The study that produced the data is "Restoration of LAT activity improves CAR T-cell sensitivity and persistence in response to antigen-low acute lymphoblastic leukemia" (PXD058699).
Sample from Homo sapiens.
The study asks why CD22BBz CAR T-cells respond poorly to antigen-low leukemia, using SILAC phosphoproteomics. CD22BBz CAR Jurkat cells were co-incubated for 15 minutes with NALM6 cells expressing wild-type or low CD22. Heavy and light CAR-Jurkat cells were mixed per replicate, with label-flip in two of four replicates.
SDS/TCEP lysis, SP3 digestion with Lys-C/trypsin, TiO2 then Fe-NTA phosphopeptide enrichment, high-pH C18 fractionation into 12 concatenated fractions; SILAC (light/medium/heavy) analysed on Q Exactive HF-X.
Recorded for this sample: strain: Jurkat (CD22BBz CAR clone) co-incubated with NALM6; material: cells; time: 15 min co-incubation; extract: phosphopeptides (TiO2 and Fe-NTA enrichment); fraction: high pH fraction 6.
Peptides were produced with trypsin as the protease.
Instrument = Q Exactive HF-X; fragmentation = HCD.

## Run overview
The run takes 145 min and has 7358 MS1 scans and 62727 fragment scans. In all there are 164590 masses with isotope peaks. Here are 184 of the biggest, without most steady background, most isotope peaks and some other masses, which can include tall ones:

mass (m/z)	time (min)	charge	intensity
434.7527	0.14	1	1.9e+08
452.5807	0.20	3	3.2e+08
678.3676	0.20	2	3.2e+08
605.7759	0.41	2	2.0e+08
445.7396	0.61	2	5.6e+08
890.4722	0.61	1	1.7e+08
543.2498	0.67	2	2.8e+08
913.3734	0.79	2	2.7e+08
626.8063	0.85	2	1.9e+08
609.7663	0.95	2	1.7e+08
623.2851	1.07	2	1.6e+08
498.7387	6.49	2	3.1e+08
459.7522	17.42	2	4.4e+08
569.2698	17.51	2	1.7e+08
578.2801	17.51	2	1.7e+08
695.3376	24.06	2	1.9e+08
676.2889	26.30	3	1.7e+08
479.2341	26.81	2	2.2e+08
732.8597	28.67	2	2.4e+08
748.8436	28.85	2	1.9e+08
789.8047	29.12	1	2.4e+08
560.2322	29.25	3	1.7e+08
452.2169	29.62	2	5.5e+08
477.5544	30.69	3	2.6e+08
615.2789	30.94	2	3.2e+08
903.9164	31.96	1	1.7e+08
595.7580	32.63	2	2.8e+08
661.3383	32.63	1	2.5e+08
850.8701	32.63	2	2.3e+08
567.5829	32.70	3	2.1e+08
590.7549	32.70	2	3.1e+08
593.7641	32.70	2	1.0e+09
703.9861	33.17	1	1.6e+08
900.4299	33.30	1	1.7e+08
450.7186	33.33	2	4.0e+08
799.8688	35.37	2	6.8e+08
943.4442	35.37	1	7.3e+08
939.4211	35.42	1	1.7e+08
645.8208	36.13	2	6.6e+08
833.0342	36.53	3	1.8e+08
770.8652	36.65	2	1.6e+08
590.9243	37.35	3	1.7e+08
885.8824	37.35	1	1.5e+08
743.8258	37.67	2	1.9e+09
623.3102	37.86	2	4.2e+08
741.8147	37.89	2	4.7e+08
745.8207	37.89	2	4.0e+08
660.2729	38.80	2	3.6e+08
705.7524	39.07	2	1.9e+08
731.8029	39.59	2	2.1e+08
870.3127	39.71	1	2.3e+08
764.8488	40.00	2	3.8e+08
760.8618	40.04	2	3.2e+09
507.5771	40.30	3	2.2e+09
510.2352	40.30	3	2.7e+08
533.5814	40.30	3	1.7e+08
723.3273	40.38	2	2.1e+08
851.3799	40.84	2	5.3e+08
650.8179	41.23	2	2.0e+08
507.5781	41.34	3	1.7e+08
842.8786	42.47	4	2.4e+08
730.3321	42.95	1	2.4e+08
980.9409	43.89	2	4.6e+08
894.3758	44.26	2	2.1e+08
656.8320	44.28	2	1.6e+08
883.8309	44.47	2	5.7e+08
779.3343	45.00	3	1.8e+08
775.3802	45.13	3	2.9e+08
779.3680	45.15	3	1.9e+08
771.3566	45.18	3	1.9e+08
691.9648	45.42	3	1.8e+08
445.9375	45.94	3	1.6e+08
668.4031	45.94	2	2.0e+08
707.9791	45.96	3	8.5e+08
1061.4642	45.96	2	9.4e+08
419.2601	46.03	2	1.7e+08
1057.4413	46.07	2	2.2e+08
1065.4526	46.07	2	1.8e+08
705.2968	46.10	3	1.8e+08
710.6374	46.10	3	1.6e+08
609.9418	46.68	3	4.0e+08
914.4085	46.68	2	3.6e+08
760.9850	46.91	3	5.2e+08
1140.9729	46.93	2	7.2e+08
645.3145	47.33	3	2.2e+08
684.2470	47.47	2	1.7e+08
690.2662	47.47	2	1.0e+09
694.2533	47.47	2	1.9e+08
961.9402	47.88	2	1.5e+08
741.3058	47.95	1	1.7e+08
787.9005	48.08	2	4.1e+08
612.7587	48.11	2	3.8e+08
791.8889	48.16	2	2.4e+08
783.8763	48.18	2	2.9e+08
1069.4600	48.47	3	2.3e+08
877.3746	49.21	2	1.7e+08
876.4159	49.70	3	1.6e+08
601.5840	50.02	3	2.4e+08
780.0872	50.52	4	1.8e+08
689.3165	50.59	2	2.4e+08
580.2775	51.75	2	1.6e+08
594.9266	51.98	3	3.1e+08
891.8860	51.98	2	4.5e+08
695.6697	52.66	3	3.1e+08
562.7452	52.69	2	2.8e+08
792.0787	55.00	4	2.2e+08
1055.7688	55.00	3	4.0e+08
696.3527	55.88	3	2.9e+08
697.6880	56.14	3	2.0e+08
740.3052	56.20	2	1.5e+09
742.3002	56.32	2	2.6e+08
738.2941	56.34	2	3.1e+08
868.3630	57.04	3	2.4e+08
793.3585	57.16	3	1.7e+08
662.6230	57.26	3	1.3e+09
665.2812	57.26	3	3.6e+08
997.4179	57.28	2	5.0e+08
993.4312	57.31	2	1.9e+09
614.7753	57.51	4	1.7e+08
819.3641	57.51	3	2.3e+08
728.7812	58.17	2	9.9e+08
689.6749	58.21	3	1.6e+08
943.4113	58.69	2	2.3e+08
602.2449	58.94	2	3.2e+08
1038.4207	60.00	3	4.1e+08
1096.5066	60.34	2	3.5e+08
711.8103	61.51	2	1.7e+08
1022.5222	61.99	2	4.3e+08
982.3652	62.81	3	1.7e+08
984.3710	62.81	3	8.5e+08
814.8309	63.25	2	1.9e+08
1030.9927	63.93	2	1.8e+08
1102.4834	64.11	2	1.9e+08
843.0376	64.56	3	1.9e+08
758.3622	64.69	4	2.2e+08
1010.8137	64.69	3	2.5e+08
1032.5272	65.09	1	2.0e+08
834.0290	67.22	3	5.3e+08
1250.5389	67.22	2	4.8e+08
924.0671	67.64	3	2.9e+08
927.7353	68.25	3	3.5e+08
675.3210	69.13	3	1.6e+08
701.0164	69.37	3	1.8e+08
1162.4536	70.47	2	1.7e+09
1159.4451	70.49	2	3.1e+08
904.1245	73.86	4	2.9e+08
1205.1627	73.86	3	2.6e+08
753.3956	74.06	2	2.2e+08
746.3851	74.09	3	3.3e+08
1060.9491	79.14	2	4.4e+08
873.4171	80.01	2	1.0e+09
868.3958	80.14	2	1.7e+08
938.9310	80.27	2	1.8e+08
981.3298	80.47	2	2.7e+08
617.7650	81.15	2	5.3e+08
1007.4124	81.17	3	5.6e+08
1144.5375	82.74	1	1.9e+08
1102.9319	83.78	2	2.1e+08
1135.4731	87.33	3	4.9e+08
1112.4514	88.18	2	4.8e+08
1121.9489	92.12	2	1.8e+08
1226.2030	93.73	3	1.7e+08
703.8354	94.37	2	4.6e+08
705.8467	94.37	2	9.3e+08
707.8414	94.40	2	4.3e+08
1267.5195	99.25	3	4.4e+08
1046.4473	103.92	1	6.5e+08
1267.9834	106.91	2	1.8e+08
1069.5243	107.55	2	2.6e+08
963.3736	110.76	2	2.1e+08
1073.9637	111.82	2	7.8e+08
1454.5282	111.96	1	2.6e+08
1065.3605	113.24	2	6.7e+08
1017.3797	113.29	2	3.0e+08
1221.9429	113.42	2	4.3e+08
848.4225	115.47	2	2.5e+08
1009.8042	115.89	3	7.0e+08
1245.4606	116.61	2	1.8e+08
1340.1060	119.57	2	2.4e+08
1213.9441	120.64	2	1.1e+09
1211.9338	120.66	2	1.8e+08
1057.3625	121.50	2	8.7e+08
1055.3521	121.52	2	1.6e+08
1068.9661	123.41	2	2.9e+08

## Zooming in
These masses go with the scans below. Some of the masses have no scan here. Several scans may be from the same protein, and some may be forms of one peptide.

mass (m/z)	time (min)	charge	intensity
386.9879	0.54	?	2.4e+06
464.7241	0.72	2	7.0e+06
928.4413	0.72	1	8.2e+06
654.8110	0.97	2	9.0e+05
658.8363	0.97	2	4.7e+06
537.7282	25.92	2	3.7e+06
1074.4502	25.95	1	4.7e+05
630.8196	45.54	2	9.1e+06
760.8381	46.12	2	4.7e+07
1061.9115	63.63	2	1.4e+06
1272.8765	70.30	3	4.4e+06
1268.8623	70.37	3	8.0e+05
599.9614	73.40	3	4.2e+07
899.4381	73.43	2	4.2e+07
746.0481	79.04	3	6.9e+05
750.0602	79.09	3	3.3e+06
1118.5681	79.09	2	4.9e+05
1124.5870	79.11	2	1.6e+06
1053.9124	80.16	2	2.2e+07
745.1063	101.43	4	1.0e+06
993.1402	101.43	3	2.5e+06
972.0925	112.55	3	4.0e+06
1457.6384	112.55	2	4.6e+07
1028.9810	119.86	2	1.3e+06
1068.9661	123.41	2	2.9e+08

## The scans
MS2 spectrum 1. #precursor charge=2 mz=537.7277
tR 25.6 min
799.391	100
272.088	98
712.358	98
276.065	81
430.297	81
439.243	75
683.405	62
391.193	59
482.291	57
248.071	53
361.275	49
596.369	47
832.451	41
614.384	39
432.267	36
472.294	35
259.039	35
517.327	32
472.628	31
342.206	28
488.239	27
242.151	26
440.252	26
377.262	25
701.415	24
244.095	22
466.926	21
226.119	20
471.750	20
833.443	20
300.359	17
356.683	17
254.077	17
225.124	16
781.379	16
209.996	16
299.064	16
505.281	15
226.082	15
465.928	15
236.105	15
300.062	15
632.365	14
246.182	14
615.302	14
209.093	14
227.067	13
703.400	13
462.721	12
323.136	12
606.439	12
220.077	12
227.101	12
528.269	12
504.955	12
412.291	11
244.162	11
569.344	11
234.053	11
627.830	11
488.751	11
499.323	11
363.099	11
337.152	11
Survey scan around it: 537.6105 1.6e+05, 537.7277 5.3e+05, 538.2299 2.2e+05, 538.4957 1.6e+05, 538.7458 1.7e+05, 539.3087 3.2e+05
Labelled peaks: 361.275: y3; 528.269: y4; 615.302: y5; 712.358: y6; 356.683: y6²⁺; 799.391: y7; 276.065: b2; 363.099: b3; 430.297: y4-H3PO4; 517.327: y5-H3PO4; 614.384: y6-H3PO4; 701.415: y7-H3PO4; 781.379: y7-H2O; 391.193: y7-H2O²⁺; 248.071: a2
Proposed sequence: DC[Carbamidomethyl]SPSS[Phospho]PLK[Label:2H(4)]
Confidence: secure, 98%

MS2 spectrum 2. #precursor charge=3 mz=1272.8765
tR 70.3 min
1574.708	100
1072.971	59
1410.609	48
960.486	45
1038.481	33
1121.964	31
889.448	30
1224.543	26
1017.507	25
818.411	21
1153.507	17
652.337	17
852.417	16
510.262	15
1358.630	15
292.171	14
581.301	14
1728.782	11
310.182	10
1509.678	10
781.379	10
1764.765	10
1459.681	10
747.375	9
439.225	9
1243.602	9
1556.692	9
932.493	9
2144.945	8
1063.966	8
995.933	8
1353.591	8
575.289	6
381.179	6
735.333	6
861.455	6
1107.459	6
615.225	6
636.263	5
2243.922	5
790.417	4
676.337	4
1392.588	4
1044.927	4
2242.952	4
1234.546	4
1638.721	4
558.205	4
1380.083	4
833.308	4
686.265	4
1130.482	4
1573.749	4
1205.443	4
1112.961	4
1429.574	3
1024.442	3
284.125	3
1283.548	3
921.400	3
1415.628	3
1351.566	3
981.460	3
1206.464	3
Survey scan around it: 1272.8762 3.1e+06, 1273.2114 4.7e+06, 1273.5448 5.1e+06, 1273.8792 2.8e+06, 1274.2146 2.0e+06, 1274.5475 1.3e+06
Labelled peaks: 310.182: y2; 439.225: y3; 510.262: y4; 581.301: y5; 652.337: y6; 781.379: y7; 852.417: y8; 981.460: y9; 1038.481: y10; 1153.507: y11; 1224.543: y12; 1353.591: y13; 1410.609: y14; 1509.678: y15; 1638.721: y16; 1044.927: y20²⁺; 1121.964: y22²⁺; 292.171: b2; 575.289: b5; 676.337: b6; 747.375: b7; 818.411: b8; 889.448: b9; 960.486: b10; 1017.507: b11; 1243.602: b13; 1358.630: b14; 1459.681: b15; 1574.708: b16; 1728.782: b18; 1392.588: y14-H2O; 1764.765: y18-H3PO4; 995.933: y20-H3PO4²⁺; 1024.442: y21-H3PO4²⁺; 2144.945: y22-H3PO4; 1072.971: y22-H3PO4²⁺; 1112.961: y22-H2O²⁺; 1130.482: y23-H3PO4²⁺; 1351.566: y27-H3PO4²⁺; 1380.083: y28-H3PO4²⁺; 1556.692: b16-H2O; 790.417: a8; 861.455: a9; 932.493: a10; 284.125: internal EPG; 381.179: internal PGPE; 558.205: internal PEDTD
Proposed sequence: R[Label:13C(6)]EPGETAAAAGPEDTDPGPEGS[Phospho]EVGEADGEAEAAAEER[Label:13C(6)]
Confidence: secure, 99%

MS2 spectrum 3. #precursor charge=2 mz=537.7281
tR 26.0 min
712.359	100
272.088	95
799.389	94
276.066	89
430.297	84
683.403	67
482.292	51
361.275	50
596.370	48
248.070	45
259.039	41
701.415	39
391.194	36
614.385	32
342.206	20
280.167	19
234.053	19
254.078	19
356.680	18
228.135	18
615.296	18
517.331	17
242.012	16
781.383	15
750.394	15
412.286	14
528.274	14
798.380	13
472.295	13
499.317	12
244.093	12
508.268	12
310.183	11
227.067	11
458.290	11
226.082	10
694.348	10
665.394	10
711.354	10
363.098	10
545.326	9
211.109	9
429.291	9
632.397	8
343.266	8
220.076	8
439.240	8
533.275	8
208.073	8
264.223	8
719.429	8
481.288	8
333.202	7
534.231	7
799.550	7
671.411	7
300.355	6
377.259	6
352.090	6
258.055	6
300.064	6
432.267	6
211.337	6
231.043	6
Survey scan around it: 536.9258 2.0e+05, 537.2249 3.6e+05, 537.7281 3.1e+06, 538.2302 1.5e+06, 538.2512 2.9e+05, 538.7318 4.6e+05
Same precursor as scan 1 and at about the same time. Shared peaks include that scan's b2, b3, y3, y4, y6, y6²⁺ and y7.
Labelled peaks: 264.223: y2; 361.275: y3; 528.274: y4; 712.359: y6; 356.680: y6²⁺; 799.389: y7; 276.066: b2; 363.098: b3; 343.266: y3-H2O; 430.297: y4-H3PO4; 517.331: y5-H3PO4; 614.385: y6-H3PO4; 694.348: y6-H2O; 701.415: y7-H3PO4; 781.383: y7-H2O; 391.194: y7-H2O²⁺; 258.055: b2-H2O; 248.070: a2; 352.090: internal PSS[Phospho]
Proposed sequence: DC[Carbamidomethyl]SPSS[Phospho]PLK[Label:2H(4)]
Confidence: secure, 99%

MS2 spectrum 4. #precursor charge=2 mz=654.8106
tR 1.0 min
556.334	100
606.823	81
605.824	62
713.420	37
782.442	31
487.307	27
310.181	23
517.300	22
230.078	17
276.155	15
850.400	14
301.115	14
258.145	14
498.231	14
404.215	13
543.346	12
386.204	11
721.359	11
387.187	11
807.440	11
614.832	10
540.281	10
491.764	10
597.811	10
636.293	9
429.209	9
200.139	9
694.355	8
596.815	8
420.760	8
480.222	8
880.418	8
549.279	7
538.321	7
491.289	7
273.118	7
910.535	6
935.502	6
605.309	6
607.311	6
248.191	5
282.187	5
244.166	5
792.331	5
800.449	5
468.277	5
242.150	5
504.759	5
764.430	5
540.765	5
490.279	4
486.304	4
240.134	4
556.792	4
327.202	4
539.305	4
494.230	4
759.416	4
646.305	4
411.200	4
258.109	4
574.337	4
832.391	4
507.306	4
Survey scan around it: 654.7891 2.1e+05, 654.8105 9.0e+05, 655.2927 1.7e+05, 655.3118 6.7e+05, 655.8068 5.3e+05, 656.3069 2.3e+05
Labelled peaks: 276.155: y2; 404.215: y3; 517.300: y4; 713.420: y6; 880.418: y7; 504.759: y8²⁺; 540.281: y9²⁺; 230.078: b3; 301.115: b4; 429.209: b5; 792.331: b8; 258.145: y2-H2O; 386.204: y3-H2O; 387.187: y3-NH3; 782.442: y7-H3PO4; 910.535: y8-H3PO4; 491.289: y9-H3PO4²⁺; 411.200: b5-H2O; 498.231: b6-H3PO4; 694.355: b8-H3PO4; 807.440: b9-H3PO4; 935.502: b10-H3PO4; 273.118: a4; 605.824: prec-H3PO4²⁺; 646.305: prec-NH3²⁺; 200.139: internal AK; 242.150: internal LQ; 258.109: internal QE
Proposed sequence: GGDAKS[Phospho]PVLQEK
Confidence: probable, 90%

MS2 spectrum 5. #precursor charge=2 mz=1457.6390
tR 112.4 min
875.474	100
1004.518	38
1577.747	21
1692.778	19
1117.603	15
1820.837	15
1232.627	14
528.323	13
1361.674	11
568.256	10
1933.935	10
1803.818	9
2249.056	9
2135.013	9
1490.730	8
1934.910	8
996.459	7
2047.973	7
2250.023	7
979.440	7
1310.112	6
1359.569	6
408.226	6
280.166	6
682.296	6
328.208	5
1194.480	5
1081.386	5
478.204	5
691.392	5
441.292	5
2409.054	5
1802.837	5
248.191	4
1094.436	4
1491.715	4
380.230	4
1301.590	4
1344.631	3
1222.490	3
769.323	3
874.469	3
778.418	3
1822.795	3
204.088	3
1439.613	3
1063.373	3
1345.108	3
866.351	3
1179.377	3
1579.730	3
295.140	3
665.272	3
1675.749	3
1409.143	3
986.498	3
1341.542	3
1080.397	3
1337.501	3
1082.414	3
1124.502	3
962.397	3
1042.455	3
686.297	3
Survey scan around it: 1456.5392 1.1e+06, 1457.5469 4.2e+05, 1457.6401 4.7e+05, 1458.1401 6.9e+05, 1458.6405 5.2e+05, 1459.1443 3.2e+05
Labelled peaks: 328.208: y2; 441.292: y3; 528.323: y4; 691.392: y5; 778.418: y6; 875.474: y7; 1004.518: y8; 1117.603: y9; 1232.627: y10; 1361.674: y11; 1490.730: y12; 1577.747: y13; 1692.778: y14; 1820.837: y15; 1933.935: y16; 2047.973: y17; 2135.013: y18; 2249.056: y19; 2409.054: y20; 1310.112: y22²⁺; 1094.436: b10; 1222.490: b11; 1337.501: b12; 986.498: y8-H2O; 1344.631: y11-NH3; 1675.749: y14-NH3; 1802.837: y15-H2O; 1803.818: y15-NH3; 1301.590: y22-NH3²⁺; 295.140: b4-H3PO4; 408.226: b5-H3PO4; 568.256: b6-H3PO4; 682.296: b7-H3PO4; 769.323: b8-H3PO4; 996.459: b10-H3PO4; 1124.502: b11-H3PO4; 686.297: internal PLC[Carbamidomethyl]NSN
Proposed sequence: AGS[Phospho]PLC[Carbamidomethyl]NSNLQDSEEDIEPSYSLFR[Label:13C(6)]
Confidence: secure, 99%

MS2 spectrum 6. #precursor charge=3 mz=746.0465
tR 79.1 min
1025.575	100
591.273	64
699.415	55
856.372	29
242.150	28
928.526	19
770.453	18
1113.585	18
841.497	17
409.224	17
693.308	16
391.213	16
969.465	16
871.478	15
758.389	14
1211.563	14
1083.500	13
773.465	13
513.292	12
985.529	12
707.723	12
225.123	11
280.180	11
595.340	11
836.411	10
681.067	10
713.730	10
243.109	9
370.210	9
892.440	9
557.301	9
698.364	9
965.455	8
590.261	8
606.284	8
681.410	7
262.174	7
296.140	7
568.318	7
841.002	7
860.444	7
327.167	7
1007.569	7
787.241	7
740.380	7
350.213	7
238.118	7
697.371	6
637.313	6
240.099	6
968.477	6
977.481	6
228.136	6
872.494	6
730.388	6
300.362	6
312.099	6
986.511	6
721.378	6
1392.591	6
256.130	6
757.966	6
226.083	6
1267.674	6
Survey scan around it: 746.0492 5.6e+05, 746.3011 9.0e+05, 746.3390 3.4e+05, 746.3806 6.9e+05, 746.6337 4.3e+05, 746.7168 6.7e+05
Labelled peaks: 699.415: y6; 350.213: y6²⁺; 770.453: y7; 841.497: y8; 928.526: y9; 1025.575: y10; 513.292: y10²⁺; 1267.674: y12; 693.308: b6; 856.372: b7; 969.465: b8; 1083.500: b9; 1211.563: b10; 606.284: b10²⁺; 681.410: y6-H2O; 1007.569: y10-H2O; 568.318: y11-H2O²⁺; 758.389: b7-H3PO4; 871.478: b8-H3PO4; 985.529: b9-H3PO4; 1113.585: b10-H3PO4; 557.301: b10-H3PO4²⁺; 740.380: prec-NH3³⁺; 228.136: internal LN; 238.118: internal PSA-H2O; 242.150: internal LQ; 243.109: internal NQ; 256.130: internal PSA; 327.167: internal PSAA
Proposed sequence: RAAS[Phospho]LNYLNQPSAAPLQVSR
Confidence: probable, 90%

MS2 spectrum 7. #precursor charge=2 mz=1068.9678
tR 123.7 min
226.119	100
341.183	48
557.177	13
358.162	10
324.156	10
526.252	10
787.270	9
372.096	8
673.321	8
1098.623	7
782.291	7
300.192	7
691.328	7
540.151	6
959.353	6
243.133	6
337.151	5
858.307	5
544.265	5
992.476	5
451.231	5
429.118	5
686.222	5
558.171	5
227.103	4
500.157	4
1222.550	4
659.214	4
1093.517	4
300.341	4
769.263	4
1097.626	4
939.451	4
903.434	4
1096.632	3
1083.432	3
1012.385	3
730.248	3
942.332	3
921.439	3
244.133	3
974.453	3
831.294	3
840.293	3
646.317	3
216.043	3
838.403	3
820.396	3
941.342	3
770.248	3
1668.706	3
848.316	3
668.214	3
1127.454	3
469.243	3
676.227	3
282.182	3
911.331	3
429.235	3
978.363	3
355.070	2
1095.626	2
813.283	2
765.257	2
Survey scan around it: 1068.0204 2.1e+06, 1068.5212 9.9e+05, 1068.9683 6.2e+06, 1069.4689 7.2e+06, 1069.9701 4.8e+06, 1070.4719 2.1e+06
Labelled peaks: 244.133: y2; 341.183: y3; 469.243: y4; 1127.454: y9; 300.192: b3; 429.235: b4; 544.265: b5; 691.328: b6; 838.403: b7; 939.451: b8; 1668.706: b14; 226.119: y2-H2O; 227.103: y2-NH3; 324.156: y3-NH3; 451.231: y4-H2O; 282.182: b3-H2O; 526.252: b5-H2O; 673.321: b6-H2O; 820.396: b7-H2O; 921.439: b8-H2O; 992.476: b9-H2O; 1093.517: b10-H3PO4; 1222.550: b11-H3PO4; 358.162: internal LED
Proposed sequence: SVLEDFFTAT[Phospho]EGQYQPQP
Confidence: uncertain, 50%
Could also be: SVLEDFFTATEGQY[Phospho]QPQP [uncertain, 45%]
The site of the modification is ambiguous.

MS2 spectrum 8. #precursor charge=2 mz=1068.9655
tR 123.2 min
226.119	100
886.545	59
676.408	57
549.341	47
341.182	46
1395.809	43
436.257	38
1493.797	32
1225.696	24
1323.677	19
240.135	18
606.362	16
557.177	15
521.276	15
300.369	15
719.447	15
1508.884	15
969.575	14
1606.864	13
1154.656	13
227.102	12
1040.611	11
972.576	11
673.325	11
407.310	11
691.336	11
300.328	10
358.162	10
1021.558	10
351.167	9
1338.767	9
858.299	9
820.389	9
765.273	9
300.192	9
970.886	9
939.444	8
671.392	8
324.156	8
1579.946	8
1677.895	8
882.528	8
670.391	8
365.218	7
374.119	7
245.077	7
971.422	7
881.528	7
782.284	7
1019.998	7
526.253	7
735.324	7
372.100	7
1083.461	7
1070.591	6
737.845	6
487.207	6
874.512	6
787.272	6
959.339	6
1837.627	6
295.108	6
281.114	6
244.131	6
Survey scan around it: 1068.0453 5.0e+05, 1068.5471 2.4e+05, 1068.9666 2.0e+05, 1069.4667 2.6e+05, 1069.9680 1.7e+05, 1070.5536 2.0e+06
Labelled peaks: 244.131: y2; 341.182: y3; 300.192: b3; 691.336: b6; 939.444: b8; 226.119: y2-H2O; 227.102: y2-NH3; 324.156: y3-NH3; 526.253: b5-H2O; 673.325: b6-H2O; 820.389: b7-H2O
Proposed sequence: SVLEDFFTAT[Phospho]EGQYQPQP
Confidence: favoured, 80%
Could also be: SVLEDFFT[Phospho]ATEGQYQPQP [outside chance, 5%]; other [outside chance, 15%]
The site of the modification is ambiguous.

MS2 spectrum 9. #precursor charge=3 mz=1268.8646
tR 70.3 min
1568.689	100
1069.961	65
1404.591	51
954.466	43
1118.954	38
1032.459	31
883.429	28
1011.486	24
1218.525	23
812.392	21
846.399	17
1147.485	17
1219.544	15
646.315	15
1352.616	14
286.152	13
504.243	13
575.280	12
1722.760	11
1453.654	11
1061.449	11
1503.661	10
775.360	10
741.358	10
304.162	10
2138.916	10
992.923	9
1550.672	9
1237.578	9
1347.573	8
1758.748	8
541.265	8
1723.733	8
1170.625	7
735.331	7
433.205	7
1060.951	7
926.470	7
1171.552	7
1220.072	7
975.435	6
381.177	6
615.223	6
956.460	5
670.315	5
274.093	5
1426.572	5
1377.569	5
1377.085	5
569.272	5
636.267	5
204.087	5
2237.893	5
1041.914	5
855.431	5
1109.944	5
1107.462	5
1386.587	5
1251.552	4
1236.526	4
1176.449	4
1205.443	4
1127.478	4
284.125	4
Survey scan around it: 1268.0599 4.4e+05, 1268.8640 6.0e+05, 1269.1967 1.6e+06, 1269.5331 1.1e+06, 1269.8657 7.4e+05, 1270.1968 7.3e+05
Labelled peaks: 304.162: y2; 433.205: y3; 504.243: y4; 575.280: y5; 646.315: y6; 775.360: y7; 846.399: y8; 975.435: y9; 1032.459: y10; 1147.485: y11; 1218.525: y12; 1347.573: y13; 1404.591: y14; 1503.661: y15; 1041.914: y20²⁺; 1118.954: y22²⁺; 286.152: b2; 569.272: b5; 670.315: b6; 741.358: b7; 812.392: b8; 883.429: b9; 954.466: b10; 1011.486: b11; 1237.578: b13; 1352.616: b14; 1453.654: b15; 1568.689: b16; 1722.760: b18; 1386.587: y14-H2O; 1758.748: y18-H3PO4; 992.923: y20-H3PO4²⁺; 2138.916: y22-H3PO4; 1069.961: y22-H3PO4²⁺; 1109.944: y22-H2O²⁺; 1127.478: y23-H3PO4²⁺; 1377.085: y28-H3PO4²⁺; 1550.672: b16-H2O; 855.431: a9; 926.470: a10; 284.125: internal EPG; 381.177: internal PGPE
Proposed sequence: REPGETAAAAGPEDTDPGPEGS[Phospho]EVGEADGEAEAAAEER
Confidence: secure, 99%

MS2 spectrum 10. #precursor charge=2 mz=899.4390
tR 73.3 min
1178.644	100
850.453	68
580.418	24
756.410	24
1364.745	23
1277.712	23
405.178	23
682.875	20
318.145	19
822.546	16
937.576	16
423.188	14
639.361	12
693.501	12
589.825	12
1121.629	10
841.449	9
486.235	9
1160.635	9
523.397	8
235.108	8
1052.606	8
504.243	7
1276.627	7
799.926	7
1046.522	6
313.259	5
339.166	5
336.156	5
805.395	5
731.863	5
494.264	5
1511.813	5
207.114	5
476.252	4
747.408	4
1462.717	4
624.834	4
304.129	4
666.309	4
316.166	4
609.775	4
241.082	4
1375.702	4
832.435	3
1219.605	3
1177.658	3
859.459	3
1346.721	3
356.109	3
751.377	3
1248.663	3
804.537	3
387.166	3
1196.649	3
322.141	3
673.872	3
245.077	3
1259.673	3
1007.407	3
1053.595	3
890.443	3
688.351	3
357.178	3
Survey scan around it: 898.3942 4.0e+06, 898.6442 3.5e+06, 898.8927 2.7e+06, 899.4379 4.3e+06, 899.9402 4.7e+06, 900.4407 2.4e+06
Labelled peaks: 313.259: y2; 523.397: y4; 580.418: y5; 693.501: y6; 822.546: y7; 937.576: y8; 1052.606: y9; 1219.605: y10; 1276.627: y11; 1375.702: y12; 688.351: y12²⁺; 1462.717: y13; 731.863: y13²⁺; 805.395: y14²⁺; 336.156: b3; 423.188: b4; 804.537: y7-H2O; 1121.629: y10-H3PO4; 1178.644: y11-H3PO4; 589.825: y11-H3PO4²⁺; 1277.712: y12-H3PO4; 639.361: y12-H3PO4²⁺; 1364.745: y13-H3PO4; 682.875: y13-H3PO4²⁺; 1511.813: y14-H3PO4; 756.410: y14-H3PO4²⁺; 799.926: y15-H3PO4²⁺; 318.145: b3-H2O; 405.178: b4-H2O; 504.243: b5-H2O; 1007.407: b10-H3PO4; 850.453: prec-H3PO4²⁺; 890.443: prec-H2O²⁺; 207.114: internal SF-CO; 235.108: internal SF; 245.077: internal DE; 304.129: internal SFS-H2O; 322.141: internal SFS
Proposed sequence: TSFSVGS[Phospho]DDELGPIR[Label:13C(6)]K[Label:2H(4)]
Confidence: secure, 99%

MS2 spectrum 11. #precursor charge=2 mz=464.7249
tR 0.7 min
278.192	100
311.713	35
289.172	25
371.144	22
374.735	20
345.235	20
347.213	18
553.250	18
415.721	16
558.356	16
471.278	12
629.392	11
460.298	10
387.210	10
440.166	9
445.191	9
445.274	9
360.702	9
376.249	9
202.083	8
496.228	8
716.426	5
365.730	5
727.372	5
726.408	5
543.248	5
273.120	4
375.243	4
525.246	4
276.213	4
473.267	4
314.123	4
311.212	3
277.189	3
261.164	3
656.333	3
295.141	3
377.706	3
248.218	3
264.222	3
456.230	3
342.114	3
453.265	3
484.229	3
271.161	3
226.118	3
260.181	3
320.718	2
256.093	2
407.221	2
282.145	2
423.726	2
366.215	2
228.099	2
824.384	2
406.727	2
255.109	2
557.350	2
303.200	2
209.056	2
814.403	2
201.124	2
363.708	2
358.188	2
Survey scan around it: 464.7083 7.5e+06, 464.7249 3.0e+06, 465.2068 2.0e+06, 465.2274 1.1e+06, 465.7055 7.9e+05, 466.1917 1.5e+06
Labelled peaks: 376.249: y3; 543.248: y4; 656.333: y5; 727.372: y6; 814.403: y7; 202.083: b2; 273.120: b3; 445.274: y4-H3PO4; 558.356: y5-H3PO4; 629.392: y6-H3PO4; 716.426: y7-H3PO4; 255.109: b3-H2O; 256.093: b3-NH3
Proposed sequence: NSAIS[Phospho]PQK[Label:2H(4)]
Confidence: secure, 99%

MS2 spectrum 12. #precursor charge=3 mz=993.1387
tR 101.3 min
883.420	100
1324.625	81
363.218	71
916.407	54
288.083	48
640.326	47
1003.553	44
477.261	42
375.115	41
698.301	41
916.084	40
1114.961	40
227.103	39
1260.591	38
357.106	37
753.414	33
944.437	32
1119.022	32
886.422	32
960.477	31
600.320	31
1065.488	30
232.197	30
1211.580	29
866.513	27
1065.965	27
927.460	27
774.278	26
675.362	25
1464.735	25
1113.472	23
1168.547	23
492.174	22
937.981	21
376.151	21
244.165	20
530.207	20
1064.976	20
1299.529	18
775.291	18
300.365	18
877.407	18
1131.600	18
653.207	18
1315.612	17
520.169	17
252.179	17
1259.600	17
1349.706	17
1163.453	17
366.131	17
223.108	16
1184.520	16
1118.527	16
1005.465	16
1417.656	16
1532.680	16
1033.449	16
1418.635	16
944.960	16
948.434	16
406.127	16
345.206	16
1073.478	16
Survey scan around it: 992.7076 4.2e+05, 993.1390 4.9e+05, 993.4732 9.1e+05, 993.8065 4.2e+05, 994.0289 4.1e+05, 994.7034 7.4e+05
Labelled peaks: 363.218: y3; 477.261: y4; 640.326: y5; 753.414: y6; 1003.553: y8; 1131.600: y9; 1349.706: y11; 675.362: y11²⁺; 1464.735: y12; 232.197: b2; 1005.465: b9; 345.206: y3-H2O; 937.981: y16-H3PO4²⁺; 1211.580: y21-H3PO4²⁺; 1324.625: y23-H3PO4²⁺; 960.477: prec-H3PO4³⁺; 530.207: internal PESTD
Proposed sequence: VK[Label:2H(4)]PESTDEDLES[Phospho]VDAFQHLIYNPDK[Label:2H(4)]
Confidence: probable, 85%
Could also be: other [outside chance, 15%]

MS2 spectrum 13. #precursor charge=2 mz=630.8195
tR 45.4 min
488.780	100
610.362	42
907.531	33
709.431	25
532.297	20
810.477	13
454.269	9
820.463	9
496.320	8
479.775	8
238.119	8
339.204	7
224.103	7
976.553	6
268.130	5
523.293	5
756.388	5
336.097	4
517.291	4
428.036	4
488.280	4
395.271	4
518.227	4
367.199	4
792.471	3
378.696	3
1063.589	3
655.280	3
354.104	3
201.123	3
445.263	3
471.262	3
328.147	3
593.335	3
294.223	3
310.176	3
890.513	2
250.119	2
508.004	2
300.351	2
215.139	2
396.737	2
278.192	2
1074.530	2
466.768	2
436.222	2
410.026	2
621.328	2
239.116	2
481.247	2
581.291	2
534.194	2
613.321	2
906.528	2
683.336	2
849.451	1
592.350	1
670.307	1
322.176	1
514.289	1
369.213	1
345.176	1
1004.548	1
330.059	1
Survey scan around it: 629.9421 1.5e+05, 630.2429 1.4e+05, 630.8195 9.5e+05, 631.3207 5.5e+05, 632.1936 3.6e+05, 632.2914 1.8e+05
Labelled peaks: 294.223: y2; 395.271: y3; 496.320: y4; 610.362: y5; 709.431: y6; 810.477: y7; 907.531: y8; 454.269: y8²⁺; 1074.530: y9; 354.104: b3; 592.350: y5-H2O; 593.335: y5-NH3; 792.471: y7-H2O; 396.737: y7-H2O²⁺; 445.263: y8-H2O²⁺; 976.553: y9-H3PO4; 488.780: y9-H3PO4²⁺; 1063.589: y10-H3PO4; 532.297: y10-H3PO4²⁺; 336.097: b3-H2O; 534.194: b5-H2O; 201.123: internal TV; 215.139: internal TL
Proposed sequence: VSS[Phospho]PTVNTTLR[Label:13C(6)]
Confidence: secure, 99%

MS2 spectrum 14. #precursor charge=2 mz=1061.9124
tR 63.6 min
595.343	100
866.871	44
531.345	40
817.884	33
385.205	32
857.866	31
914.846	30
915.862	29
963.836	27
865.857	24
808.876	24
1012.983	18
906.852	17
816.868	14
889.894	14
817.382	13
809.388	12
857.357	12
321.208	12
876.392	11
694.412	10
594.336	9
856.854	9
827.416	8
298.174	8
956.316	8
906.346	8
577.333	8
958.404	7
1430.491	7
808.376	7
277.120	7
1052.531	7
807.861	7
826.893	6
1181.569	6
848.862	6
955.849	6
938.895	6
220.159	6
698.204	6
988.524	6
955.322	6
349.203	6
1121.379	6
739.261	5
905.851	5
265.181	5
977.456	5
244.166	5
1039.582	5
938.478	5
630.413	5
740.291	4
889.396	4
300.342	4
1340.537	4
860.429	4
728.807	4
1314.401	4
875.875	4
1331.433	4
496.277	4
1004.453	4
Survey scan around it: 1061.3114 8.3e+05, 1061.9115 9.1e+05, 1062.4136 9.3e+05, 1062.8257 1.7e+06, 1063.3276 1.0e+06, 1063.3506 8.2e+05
Labelled peaks: 298.174: y2; 385.205: y3; 595.343: y5; 694.412: y6; 938.478: y8; 1052.531: y9; 1181.569: y10; 321.208: y3-CH4SO; 531.345: y5-CH4SO; 577.333: y5-H2O; 630.413: y6-CH4SO; 988.524: y9-CH4SO; 1331.433: b11-H3PO4; 1430.491: b12-H3PO4
Proposed sequence: WDS[Phospho]DNDEENEDVPISM[Oxidation]K[Label:2H(4)]
Confidence: secure, 99%

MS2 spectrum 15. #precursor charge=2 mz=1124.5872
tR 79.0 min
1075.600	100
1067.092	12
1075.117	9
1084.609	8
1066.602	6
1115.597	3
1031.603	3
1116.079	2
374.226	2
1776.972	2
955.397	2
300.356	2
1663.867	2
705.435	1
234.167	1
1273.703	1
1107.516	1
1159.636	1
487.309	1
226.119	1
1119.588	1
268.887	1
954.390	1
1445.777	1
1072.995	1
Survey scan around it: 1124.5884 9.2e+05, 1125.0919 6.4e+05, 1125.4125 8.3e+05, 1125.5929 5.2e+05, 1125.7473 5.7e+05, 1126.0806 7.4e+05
Labelled peaks: 705.435: y6; 1031.603: y10; 1159.636: y11; 1273.703: y12; 1663.867: y15; 1776.972: y16; 234.167: b2; 374.226: b4-H3PO4; 487.309: b5-H3PO4; 1119.588: b10-H3PO4; 1445.777: b14-H3PO4; 1075.600: prec-H3PO4²⁺; 1115.597: prec-H2O²⁺; 1116.079: prec-NH3²⁺; 226.119: internal QP
Proposed sequence: R[Label:13C(6)]AAS[Phospho]LNYLNQPSAAPLQVSR[Label:13C(6)]
Confidence: probable, 90%

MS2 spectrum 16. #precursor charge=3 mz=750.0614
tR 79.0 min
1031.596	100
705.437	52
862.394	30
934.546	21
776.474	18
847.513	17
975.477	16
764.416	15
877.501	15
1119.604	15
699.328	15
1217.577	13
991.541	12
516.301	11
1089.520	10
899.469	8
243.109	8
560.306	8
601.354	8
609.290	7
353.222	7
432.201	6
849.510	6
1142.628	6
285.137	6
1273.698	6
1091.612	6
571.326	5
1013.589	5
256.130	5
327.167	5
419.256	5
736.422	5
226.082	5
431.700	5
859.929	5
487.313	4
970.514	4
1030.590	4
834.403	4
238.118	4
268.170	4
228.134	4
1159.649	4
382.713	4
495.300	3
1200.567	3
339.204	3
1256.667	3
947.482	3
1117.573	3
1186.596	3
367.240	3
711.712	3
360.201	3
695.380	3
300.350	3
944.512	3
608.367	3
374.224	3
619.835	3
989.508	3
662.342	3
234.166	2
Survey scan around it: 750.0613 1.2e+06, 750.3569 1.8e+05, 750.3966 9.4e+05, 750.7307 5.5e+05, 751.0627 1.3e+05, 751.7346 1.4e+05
Same neutral mass as scan 15, in a different charge state and at about the same time. The peaks in common include that scan's b2, y6, y10, y11 and y12.
Labelled peaks: 268.170: y2; 367.240: y3; 495.300: y4; 705.437: y6; 353.222: y6²⁺; 776.474: y7; 847.513: y8; 934.546: y9; 1031.596: y10; 516.301: y10²⁺; 1159.649: y11; 1273.698: y12; 234.166: b2; 699.328: b6; 862.394: b7; 431.700: b7²⁺; 975.477: b8; 1089.520: b9; 1217.577: b10; 609.290: b10²⁺; 1013.589: y10-H2O; 1142.628: y11-NH3; 571.326: y11-H2O²⁺; 1256.667: y12-NH3; 374.224: b4-H3PO4; 487.313: b5-H3PO4; 601.354: b6-H3PO4; 764.416: b7-H3PO4; 382.713: b7-H3PO4²⁺; 877.501: b8-H3PO4; 991.541: b9-H3PO4; 1119.604: b10-H3PO4; 560.306: b10-H3PO4²⁺; 834.403: a7; 947.482: a8; 228.134: internal LN; 238.118: internal PSA-H2O; 243.109: internal NQ; 256.130: internal PSA; 327.167: internal PSAA; 339.204: internal PLQ
Proposed sequence: R[Label:13C(6)]AAS[Phospho]LNYLNQPSAAPLQVSR[Label:13C(6)]
Confidence: secure, 99%

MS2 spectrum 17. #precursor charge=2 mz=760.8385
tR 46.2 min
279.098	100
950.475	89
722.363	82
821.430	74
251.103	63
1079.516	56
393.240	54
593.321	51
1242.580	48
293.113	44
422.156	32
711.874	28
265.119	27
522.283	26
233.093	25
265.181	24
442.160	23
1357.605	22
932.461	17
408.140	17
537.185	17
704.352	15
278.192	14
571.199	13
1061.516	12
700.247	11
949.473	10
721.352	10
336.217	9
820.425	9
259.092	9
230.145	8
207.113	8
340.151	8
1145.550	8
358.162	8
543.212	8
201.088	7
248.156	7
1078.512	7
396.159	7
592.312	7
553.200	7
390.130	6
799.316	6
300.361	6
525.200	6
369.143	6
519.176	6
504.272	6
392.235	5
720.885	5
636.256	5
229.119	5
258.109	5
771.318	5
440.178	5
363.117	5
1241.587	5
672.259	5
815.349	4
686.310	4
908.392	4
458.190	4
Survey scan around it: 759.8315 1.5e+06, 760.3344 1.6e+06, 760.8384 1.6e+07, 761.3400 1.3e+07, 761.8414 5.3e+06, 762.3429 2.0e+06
Labelled peaks: 265.181: y2; 336.217: y3; 393.240: y4; 522.283: y5; 593.321: y6; 722.363: y7; 821.430: y8; 950.475: y9; 1079.516: y10; 1242.580: y11; 1357.605: y12; 279.098: b2; 442.160: b3; 571.199: b4; 700.247: b5; 799.316: b6; 248.156: y2-NH3; 504.272: y5-H2O; 704.352: y7-H2O; 932.461: y9-H2O; 251.103: a2; 543.212: a4; 771.318: a6; 201.088: internal EA; 229.119: internal EV; 258.109: internal AEG; 259.092: internal EE; 265.119: internal YE-CO; 293.113: internal YE; 340.151: internal EEV-H2O; 358.162: internal EEV; 390.130: internal DYE-H2O; 408.140: internal DYE; 422.156: internal YEE; 537.185: internal DYEE
Proposed sequence: YDYEEVEAEGANK[Label:2H(4)]
Confidence: secure, 99%

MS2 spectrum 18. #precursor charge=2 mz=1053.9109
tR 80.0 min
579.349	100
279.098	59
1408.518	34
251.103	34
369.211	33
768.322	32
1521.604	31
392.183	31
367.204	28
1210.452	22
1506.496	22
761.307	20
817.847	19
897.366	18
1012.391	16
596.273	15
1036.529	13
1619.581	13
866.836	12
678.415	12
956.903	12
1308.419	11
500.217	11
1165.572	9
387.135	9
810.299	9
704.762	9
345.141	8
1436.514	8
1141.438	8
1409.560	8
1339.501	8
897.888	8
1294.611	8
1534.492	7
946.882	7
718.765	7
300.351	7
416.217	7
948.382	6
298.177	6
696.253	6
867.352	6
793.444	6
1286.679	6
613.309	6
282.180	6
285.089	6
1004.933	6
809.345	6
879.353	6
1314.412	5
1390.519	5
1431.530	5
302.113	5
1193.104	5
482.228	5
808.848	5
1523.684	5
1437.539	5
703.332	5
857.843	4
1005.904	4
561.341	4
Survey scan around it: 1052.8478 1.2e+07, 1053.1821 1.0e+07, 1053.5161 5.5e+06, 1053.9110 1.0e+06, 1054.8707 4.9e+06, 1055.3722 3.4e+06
Relative to scan 14, the neutral mass is about 16.00 Da lighter. Moved by the same mass: that scan's y3 to 369.211, y5 to 579.349, y6 to 678.415, y9 to 1036.529, y10 to 1165.572.
Labelled peaks: 282.180: y2; 369.211: y3; 579.349: y5; 678.415: y6; 793.444: y7; 1036.529: y9; 1165.572: y10; 1294.611: y11; 1523.684: y13; 302.113: b2; 561.341: y5-H2O; 298.177: internal PIS
Proposed sequence: WDS[Phospho]DNDEENEDVPISMK[Label:2H(4)]
Confidence: secure, 99%

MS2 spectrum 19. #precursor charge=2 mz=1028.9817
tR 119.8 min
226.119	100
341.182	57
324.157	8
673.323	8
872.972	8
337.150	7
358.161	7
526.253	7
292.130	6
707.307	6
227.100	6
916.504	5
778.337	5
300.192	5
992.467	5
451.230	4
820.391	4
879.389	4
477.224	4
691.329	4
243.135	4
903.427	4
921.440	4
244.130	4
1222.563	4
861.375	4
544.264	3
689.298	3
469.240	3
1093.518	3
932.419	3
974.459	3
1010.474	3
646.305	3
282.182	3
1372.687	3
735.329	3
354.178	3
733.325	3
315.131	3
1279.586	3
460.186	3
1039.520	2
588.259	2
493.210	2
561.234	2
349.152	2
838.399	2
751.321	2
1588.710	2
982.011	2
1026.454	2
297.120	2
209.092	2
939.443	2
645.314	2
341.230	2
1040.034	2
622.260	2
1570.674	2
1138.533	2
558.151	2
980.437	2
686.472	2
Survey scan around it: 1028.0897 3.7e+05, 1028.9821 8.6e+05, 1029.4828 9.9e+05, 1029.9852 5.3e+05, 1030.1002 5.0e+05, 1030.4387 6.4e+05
Labelled peaks: 244.130: y2; 341.182: y3; 469.240: y4; 300.192: b3; 544.264: b5; 691.329: b6; 838.399: b7; 939.443: b8; 1010.474: b9; 1588.710: b14; 226.119: y2-H2O; 227.100: y2-NH3; 324.157: y3-NH3; 451.230: y4-H2O; 282.182: b3-H2O; 526.253: b5-H2O; 673.323: b6-H2O; 820.391: b7-H2O; 921.440: b8-H2O; 992.467: b9-H2O; 1093.518: b10-H2O; 1222.563: b11-H2O; 1279.586: b12-H2O; 297.120: internal EGQ-H2O; 315.131: internal EGQ; 349.152: internal GQY; 354.178: internal QPQ; 358.161: internal LED
Proposed sequence: SVLEDFFTATEGQYQPQP
Confidence: secure, 99%

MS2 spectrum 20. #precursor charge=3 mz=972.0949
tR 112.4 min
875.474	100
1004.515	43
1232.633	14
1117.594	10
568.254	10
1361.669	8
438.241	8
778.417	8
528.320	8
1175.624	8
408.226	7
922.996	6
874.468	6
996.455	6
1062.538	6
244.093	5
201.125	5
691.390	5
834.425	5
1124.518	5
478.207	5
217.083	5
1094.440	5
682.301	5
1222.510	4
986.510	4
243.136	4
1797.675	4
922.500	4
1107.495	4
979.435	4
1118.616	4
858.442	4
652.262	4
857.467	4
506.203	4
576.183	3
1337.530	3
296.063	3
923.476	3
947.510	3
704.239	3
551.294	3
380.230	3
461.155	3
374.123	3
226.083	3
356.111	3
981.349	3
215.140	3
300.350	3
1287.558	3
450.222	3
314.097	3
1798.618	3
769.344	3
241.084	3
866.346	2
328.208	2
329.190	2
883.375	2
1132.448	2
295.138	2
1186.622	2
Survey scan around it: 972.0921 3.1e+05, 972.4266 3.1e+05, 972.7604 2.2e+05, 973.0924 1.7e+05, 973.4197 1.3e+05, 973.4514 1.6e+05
Same neutral mass as scan 5, in a different charge state and at about the same time. Recurring here: scan 5's y4, y5, y6, y7, y8, y9, y10 and y11.
Labelled peaks: 328.208: y2; 528.320: y4; 691.390: y5; 778.417: y6; 875.474: y7; 438.241: y7²⁺; 1004.515: y8; 1117.594: y9; 1232.633: y10; 1361.669: y11; 296.063: b3; 506.203: b5; 981.349: b9; 1094.440: b10; 1222.510: b11; 1337.530: b12; 1797.675: b16; 857.467: y7-H2O; 858.442: y7-NH3; 986.510: y8-H2O; 295.138: b4-H3PO4; 408.226: b5-H3PO4; 568.254: b6-H3PO4; 682.301: b7-H3PO4; 769.344: b8-H3PO4; 883.375: b9-H3PO4; 996.455: b10-H3PO4; 1124.518: b11-H3PO4; 478.207: a5; 201.125: internal SL; 215.140: internal IE-CO; 217.083: internal SE; 243.136: internal IE; 244.093: internal QD; 356.111: internal EED-H2O; 374.123: internal EED; 461.155: internal DSEE
Proposed sequence: AGS[Phospho]PLC[Carbamidomethyl]NSNLQDSEEDIEPSYSLFR[Label:13C(6)]
Confidence: secure, 99%

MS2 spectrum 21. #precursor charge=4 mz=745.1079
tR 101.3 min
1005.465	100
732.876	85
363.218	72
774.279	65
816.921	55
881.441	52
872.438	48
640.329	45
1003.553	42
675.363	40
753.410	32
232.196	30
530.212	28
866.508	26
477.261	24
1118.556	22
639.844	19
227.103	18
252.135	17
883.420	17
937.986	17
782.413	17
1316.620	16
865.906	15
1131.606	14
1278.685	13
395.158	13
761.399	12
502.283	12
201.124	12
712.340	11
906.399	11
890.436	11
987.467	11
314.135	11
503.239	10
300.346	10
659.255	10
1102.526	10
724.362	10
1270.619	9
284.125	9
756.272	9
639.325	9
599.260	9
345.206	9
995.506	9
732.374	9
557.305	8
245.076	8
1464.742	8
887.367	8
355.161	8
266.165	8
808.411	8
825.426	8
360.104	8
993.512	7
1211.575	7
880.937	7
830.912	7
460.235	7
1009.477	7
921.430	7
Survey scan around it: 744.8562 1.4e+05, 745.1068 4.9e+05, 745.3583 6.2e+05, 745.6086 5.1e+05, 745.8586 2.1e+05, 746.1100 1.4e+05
Same neutral mass as scan 12, in a different charge state and at about the same time. The peaks in common include that scan's y3, y4, y5, y6, y8, y9, y11²⁺ and y12.
Labelled peaks: 266.165: y2; 363.218: y3; 477.261: y4; 640.329: y5; 753.410: y6; 1003.553: y8; 502.283: y8²⁺; 1131.606: y9; 1278.685: y10; 639.844: y10²⁺; 675.363: y11²⁺; 1464.742: y12; 732.876: y12²⁺; 782.413: y13²⁺; 865.906: y14²⁺; 232.196: b2; 761.399: b7; 890.436: b8; 1005.465: b9; 503.239: b9²⁺; 1118.556: b10; 345.206: y3-H2O; 460.235: y4-NH3; 557.305: y9-H2O²⁺; 724.362: y12-NH3²⁺; 816.921: y14-H3PO4²⁺; 881.441: y15-H3PO4²⁺; 921.430: y15-H2O²⁺; 937.986: y16-H3PO4²⁺; 995.506: y17-H3PO4²⁺; 1211.575: y21-H3PO4²⁺; 872.438: b8-H2O; 987.467: b9-H2O; 1316.620: b12-H3PO4; 227.103: internal PE; 245.076: internal DE; 314.135: internal PES; 360.104: internal DED; 530.212: internal PESTD; 659.255: internal PESTDE
Proposed sequence: VK[Label:2H(4)]PESTDEDLES[Phospho]VDAFQHLIYNPDK[Label:2H(4)]
Confidence: secure, 99%

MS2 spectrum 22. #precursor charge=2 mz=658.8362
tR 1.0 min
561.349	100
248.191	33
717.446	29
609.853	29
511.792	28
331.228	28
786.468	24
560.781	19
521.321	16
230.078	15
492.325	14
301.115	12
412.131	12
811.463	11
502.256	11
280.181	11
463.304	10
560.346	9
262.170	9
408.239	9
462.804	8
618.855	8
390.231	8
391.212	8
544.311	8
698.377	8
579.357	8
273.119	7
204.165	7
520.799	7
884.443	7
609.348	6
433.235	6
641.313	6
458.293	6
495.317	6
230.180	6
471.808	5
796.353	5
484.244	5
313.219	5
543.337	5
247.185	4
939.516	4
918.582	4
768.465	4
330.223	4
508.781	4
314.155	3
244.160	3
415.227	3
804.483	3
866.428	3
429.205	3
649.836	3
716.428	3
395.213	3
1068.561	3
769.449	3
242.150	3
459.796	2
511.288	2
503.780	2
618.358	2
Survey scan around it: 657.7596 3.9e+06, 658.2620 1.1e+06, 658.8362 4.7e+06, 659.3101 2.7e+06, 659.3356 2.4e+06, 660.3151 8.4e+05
Relative to scan 4, this peptide measures about 8.05 Da heavier. Recurring here: that scan's b3 and b4. Shifted by that mass, divided by the ion's charge: scan 4's y8²⁺ to 508.781.
Labelled peaks: 280.181: y2; 408.239: y3; 521.321: y4; 717.446: y6; 884.443: y7; 508.781: y8²⁺; 230.078: b3; 301.115: b4; 433.235: b5; 796.353: b8; 262.170: y2-H2O; 390.231: y3-H2O; 391.212: y3-NH3; 786.468: y7-H3PO4; 866.428: y7-H2O; 918.582: y8-H3PO4; 459.796: y8-H3PO4²⁺; 495.317: y9-H3PO4²⁺; 415.227: b5-H2O; 502.256: b6-H3PO4; 698.377: b8-H3PO4; 811.463: b9-H3PO4; 939.516: b10-H3PO4; 1068.561: b11-H3PO4; 273.119: a4; 609.853: prec-H3PO4²⁺; 649.836: prec-H2O²⁺
Proposed sequence: GGDAK[Label:2H(4)]S[Phospho]PVLQEK[Label:2H(4)]
Confidence: probable, 90%

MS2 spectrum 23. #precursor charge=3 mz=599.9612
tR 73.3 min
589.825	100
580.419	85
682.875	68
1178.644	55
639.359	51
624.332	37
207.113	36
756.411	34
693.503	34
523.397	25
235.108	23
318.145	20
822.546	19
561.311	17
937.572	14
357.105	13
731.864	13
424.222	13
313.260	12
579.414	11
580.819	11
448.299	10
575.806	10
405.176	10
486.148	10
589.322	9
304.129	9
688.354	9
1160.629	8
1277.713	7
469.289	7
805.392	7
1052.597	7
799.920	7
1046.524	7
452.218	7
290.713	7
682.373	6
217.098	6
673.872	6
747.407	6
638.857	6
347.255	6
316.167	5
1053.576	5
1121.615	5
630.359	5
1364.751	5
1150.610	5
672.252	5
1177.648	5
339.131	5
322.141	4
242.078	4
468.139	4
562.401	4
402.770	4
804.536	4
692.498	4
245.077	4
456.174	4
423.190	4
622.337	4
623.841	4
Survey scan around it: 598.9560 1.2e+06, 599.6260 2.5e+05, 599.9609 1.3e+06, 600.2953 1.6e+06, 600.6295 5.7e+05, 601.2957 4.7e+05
The same neutral mass as scan 10, in a different charge state and at about the same time. The peaks in common include scan 10's y5, y6, y7, y8, y9, y12²⁺, y13²⁺ and y14²⁺.
Labelled peaks: 313.260: y2; 523.397: y4; 580.419: y5; 290.713: y5²⁺; 693.503: y6; 347.255: y6²⁺; 822.546: y7; 937.572: y8; 469.289: y8²⁺; 1052.597: y9; 688.354: y12²⁺; 731.864: y13²⁺; 805.392: y14²⁺; 423.190: b4; 804.536: y7-H2O; 402.770: y7-H2O²⁺; 1121.615: y10-H3PO4; 561.311: y10-H3PO4²⁺; 1178.644: y11-H3PO4; 589.825: y11-H3PO4²⁺; 1277.713: y12-H3PO4; 639.359: y12-H3PO4²⁺; 1364.751: y13-H3PO4; 682.875: y13-H3PO4²⁺; 756.411: y14-H3PO4²⁺; 799.920: y15-H3PO4²⁺; 318.145: b3-H2O; 405.176: b4-H2O; 207.113: internal SF-CO; 217.098: internal SF-H2O; 235.108: internal SF; 245.077: internal DE; 304.129: internal SFS-H2O; 322.141: internal SFS
Proposed sequence: TSFSVGS[Phospho]DDELGPIR[Label:13C(6)]K[Label:2H(4)]
Confidence: secure, 99%

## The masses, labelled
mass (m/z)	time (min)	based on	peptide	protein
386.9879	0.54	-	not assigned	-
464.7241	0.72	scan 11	NSAIS[Phospho]PQK[Label:2H(4)]	ZNF644
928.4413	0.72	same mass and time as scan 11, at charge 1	NSAIS[Phospho]PQK[Label:2H(4)]	ZNF644
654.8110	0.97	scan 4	GGDAKS[Phospho]PVLQEK	ZNF316
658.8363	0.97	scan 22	GGDAK[Label:2H(4)]S[Phospho]PVLQEK[Label:2H(4)]	ZNF316
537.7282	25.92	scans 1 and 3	DC[Carbamidomethyl]SPSS[Phospho]PLK[Label:2H(4)]	DMXL1
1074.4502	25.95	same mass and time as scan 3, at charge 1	DC[Carbamidomethyl]SPSS[Phospho]PLK[Label:2H(4)]	DMXL1
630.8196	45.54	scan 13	VSS[Phospho]PTVNTTLR[Label:13C(6)]	KLC4
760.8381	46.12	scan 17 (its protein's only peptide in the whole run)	YDYEEVEAEGANK[Label:2H(4)]	PGM1 (rests on one peptide)
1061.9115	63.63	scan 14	WDS[Phospho]DNDEENEDVPISM[Oxidation]K[Label:2H(4)]	DMXL1
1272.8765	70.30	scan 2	R[Label:13C(6)]EPGETAAAAGPEDTDPGPEGS[Phospho]EVGEADGEAEAAAEER[Label:13C(6)]	ZNF316
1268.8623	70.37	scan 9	REPGETAAAAGPEDTDPGPEGS[Phospho]EVGEADGEAEAAAEER	ZNF316
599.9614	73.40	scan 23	TSFSVGS[Phospho]DDELGPIR[Label:13C(6)]K[Label:2H(4)]	ARHGAP35
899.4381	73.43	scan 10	TSFSVGS[Phospho]DDELGPIR[Label:13C(6)]K[Label:2H(4)]	ARHGAP35
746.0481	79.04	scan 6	RAAS[Phospho]LNYLNQPSAAPLQVSR	KLC4
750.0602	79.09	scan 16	R[Label:13C(6)]AAS[Phospho]LNYLNQPSAAPLQVSR[Label:13C(6)]	KLC4
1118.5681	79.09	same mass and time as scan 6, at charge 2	RAAS[Phospho]LNYLNQPSAAPLQVSR	KLC4
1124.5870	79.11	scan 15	R[Label:13C(6)]AAS[Phospho]LNYLNQPSAAPLQVSR[Label:13C(6)]	KLC4
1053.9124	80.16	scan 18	WDS[Phospho]DNDEENEDVPISMK[Label:2H(4)]	DMXL1
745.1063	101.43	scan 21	VK[Label:2H(4)]PESTDEDLES[Phospho]VDAFQHLIYNPDK[Label:2H(4)]	ZNF644
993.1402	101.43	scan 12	VK[Label:2H(4)]PESTDEDLES[Phospho]VDAFQHLIYNPDK[Label:2H(4)]	ZNF644
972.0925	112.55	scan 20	AGS[Phospho]PLC[Carbamidomethyl]NSNLQDSEEDIEPSYSLFR[Label:13C(6)]	ARHGAP35
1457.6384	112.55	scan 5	AGS[Phospho]PLC[Carbamidomethyl]NSNLQDSEEDIEPSYSLFR[Label:13C(6)]	ARHGAP35
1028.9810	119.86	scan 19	SVLEDFFTATEGQYQPQP	LCK
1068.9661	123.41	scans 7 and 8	SVLEDFFTAT[Phospho]EGQYQPQP (site uncertain)	LCK

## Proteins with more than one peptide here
- Scans 1, 3, 14 and 18: 2 peptides of DmX-like protein 1 (DMXL1, Q9Y485). These scans cover residues 1903-1911 and 1968-1984 of its 3027 residues.
- Scans 2, 4, 9 and 22: 2 peptides of Zinc finger protein 316 (ZNF316, A6NFI3). These scans cover residues 107-118 and 519-556 of its 1004 residues.
- Scans 5, 10, 20 and 23: 2 peptides of Rho GTPase-activating protein 35 (ARHGAP35, Q9NRY4). These scans cover residues 973-997 and 1173-1188 of its 1499 residues.
- Scans 6, 13, 15 and 16: 2 peptides of Kinesin light chain 4 (KLC4, Q9NSK0). These scans cover residues 458-468 and 587-606 of its 619 residues.
- Scans 11, 12 and 21: 2 peptides of Zinc finger protein 644 (ZNF644, Q9H582). These scans cover residues 345-369 and 1185-1192 of its 1327 residues.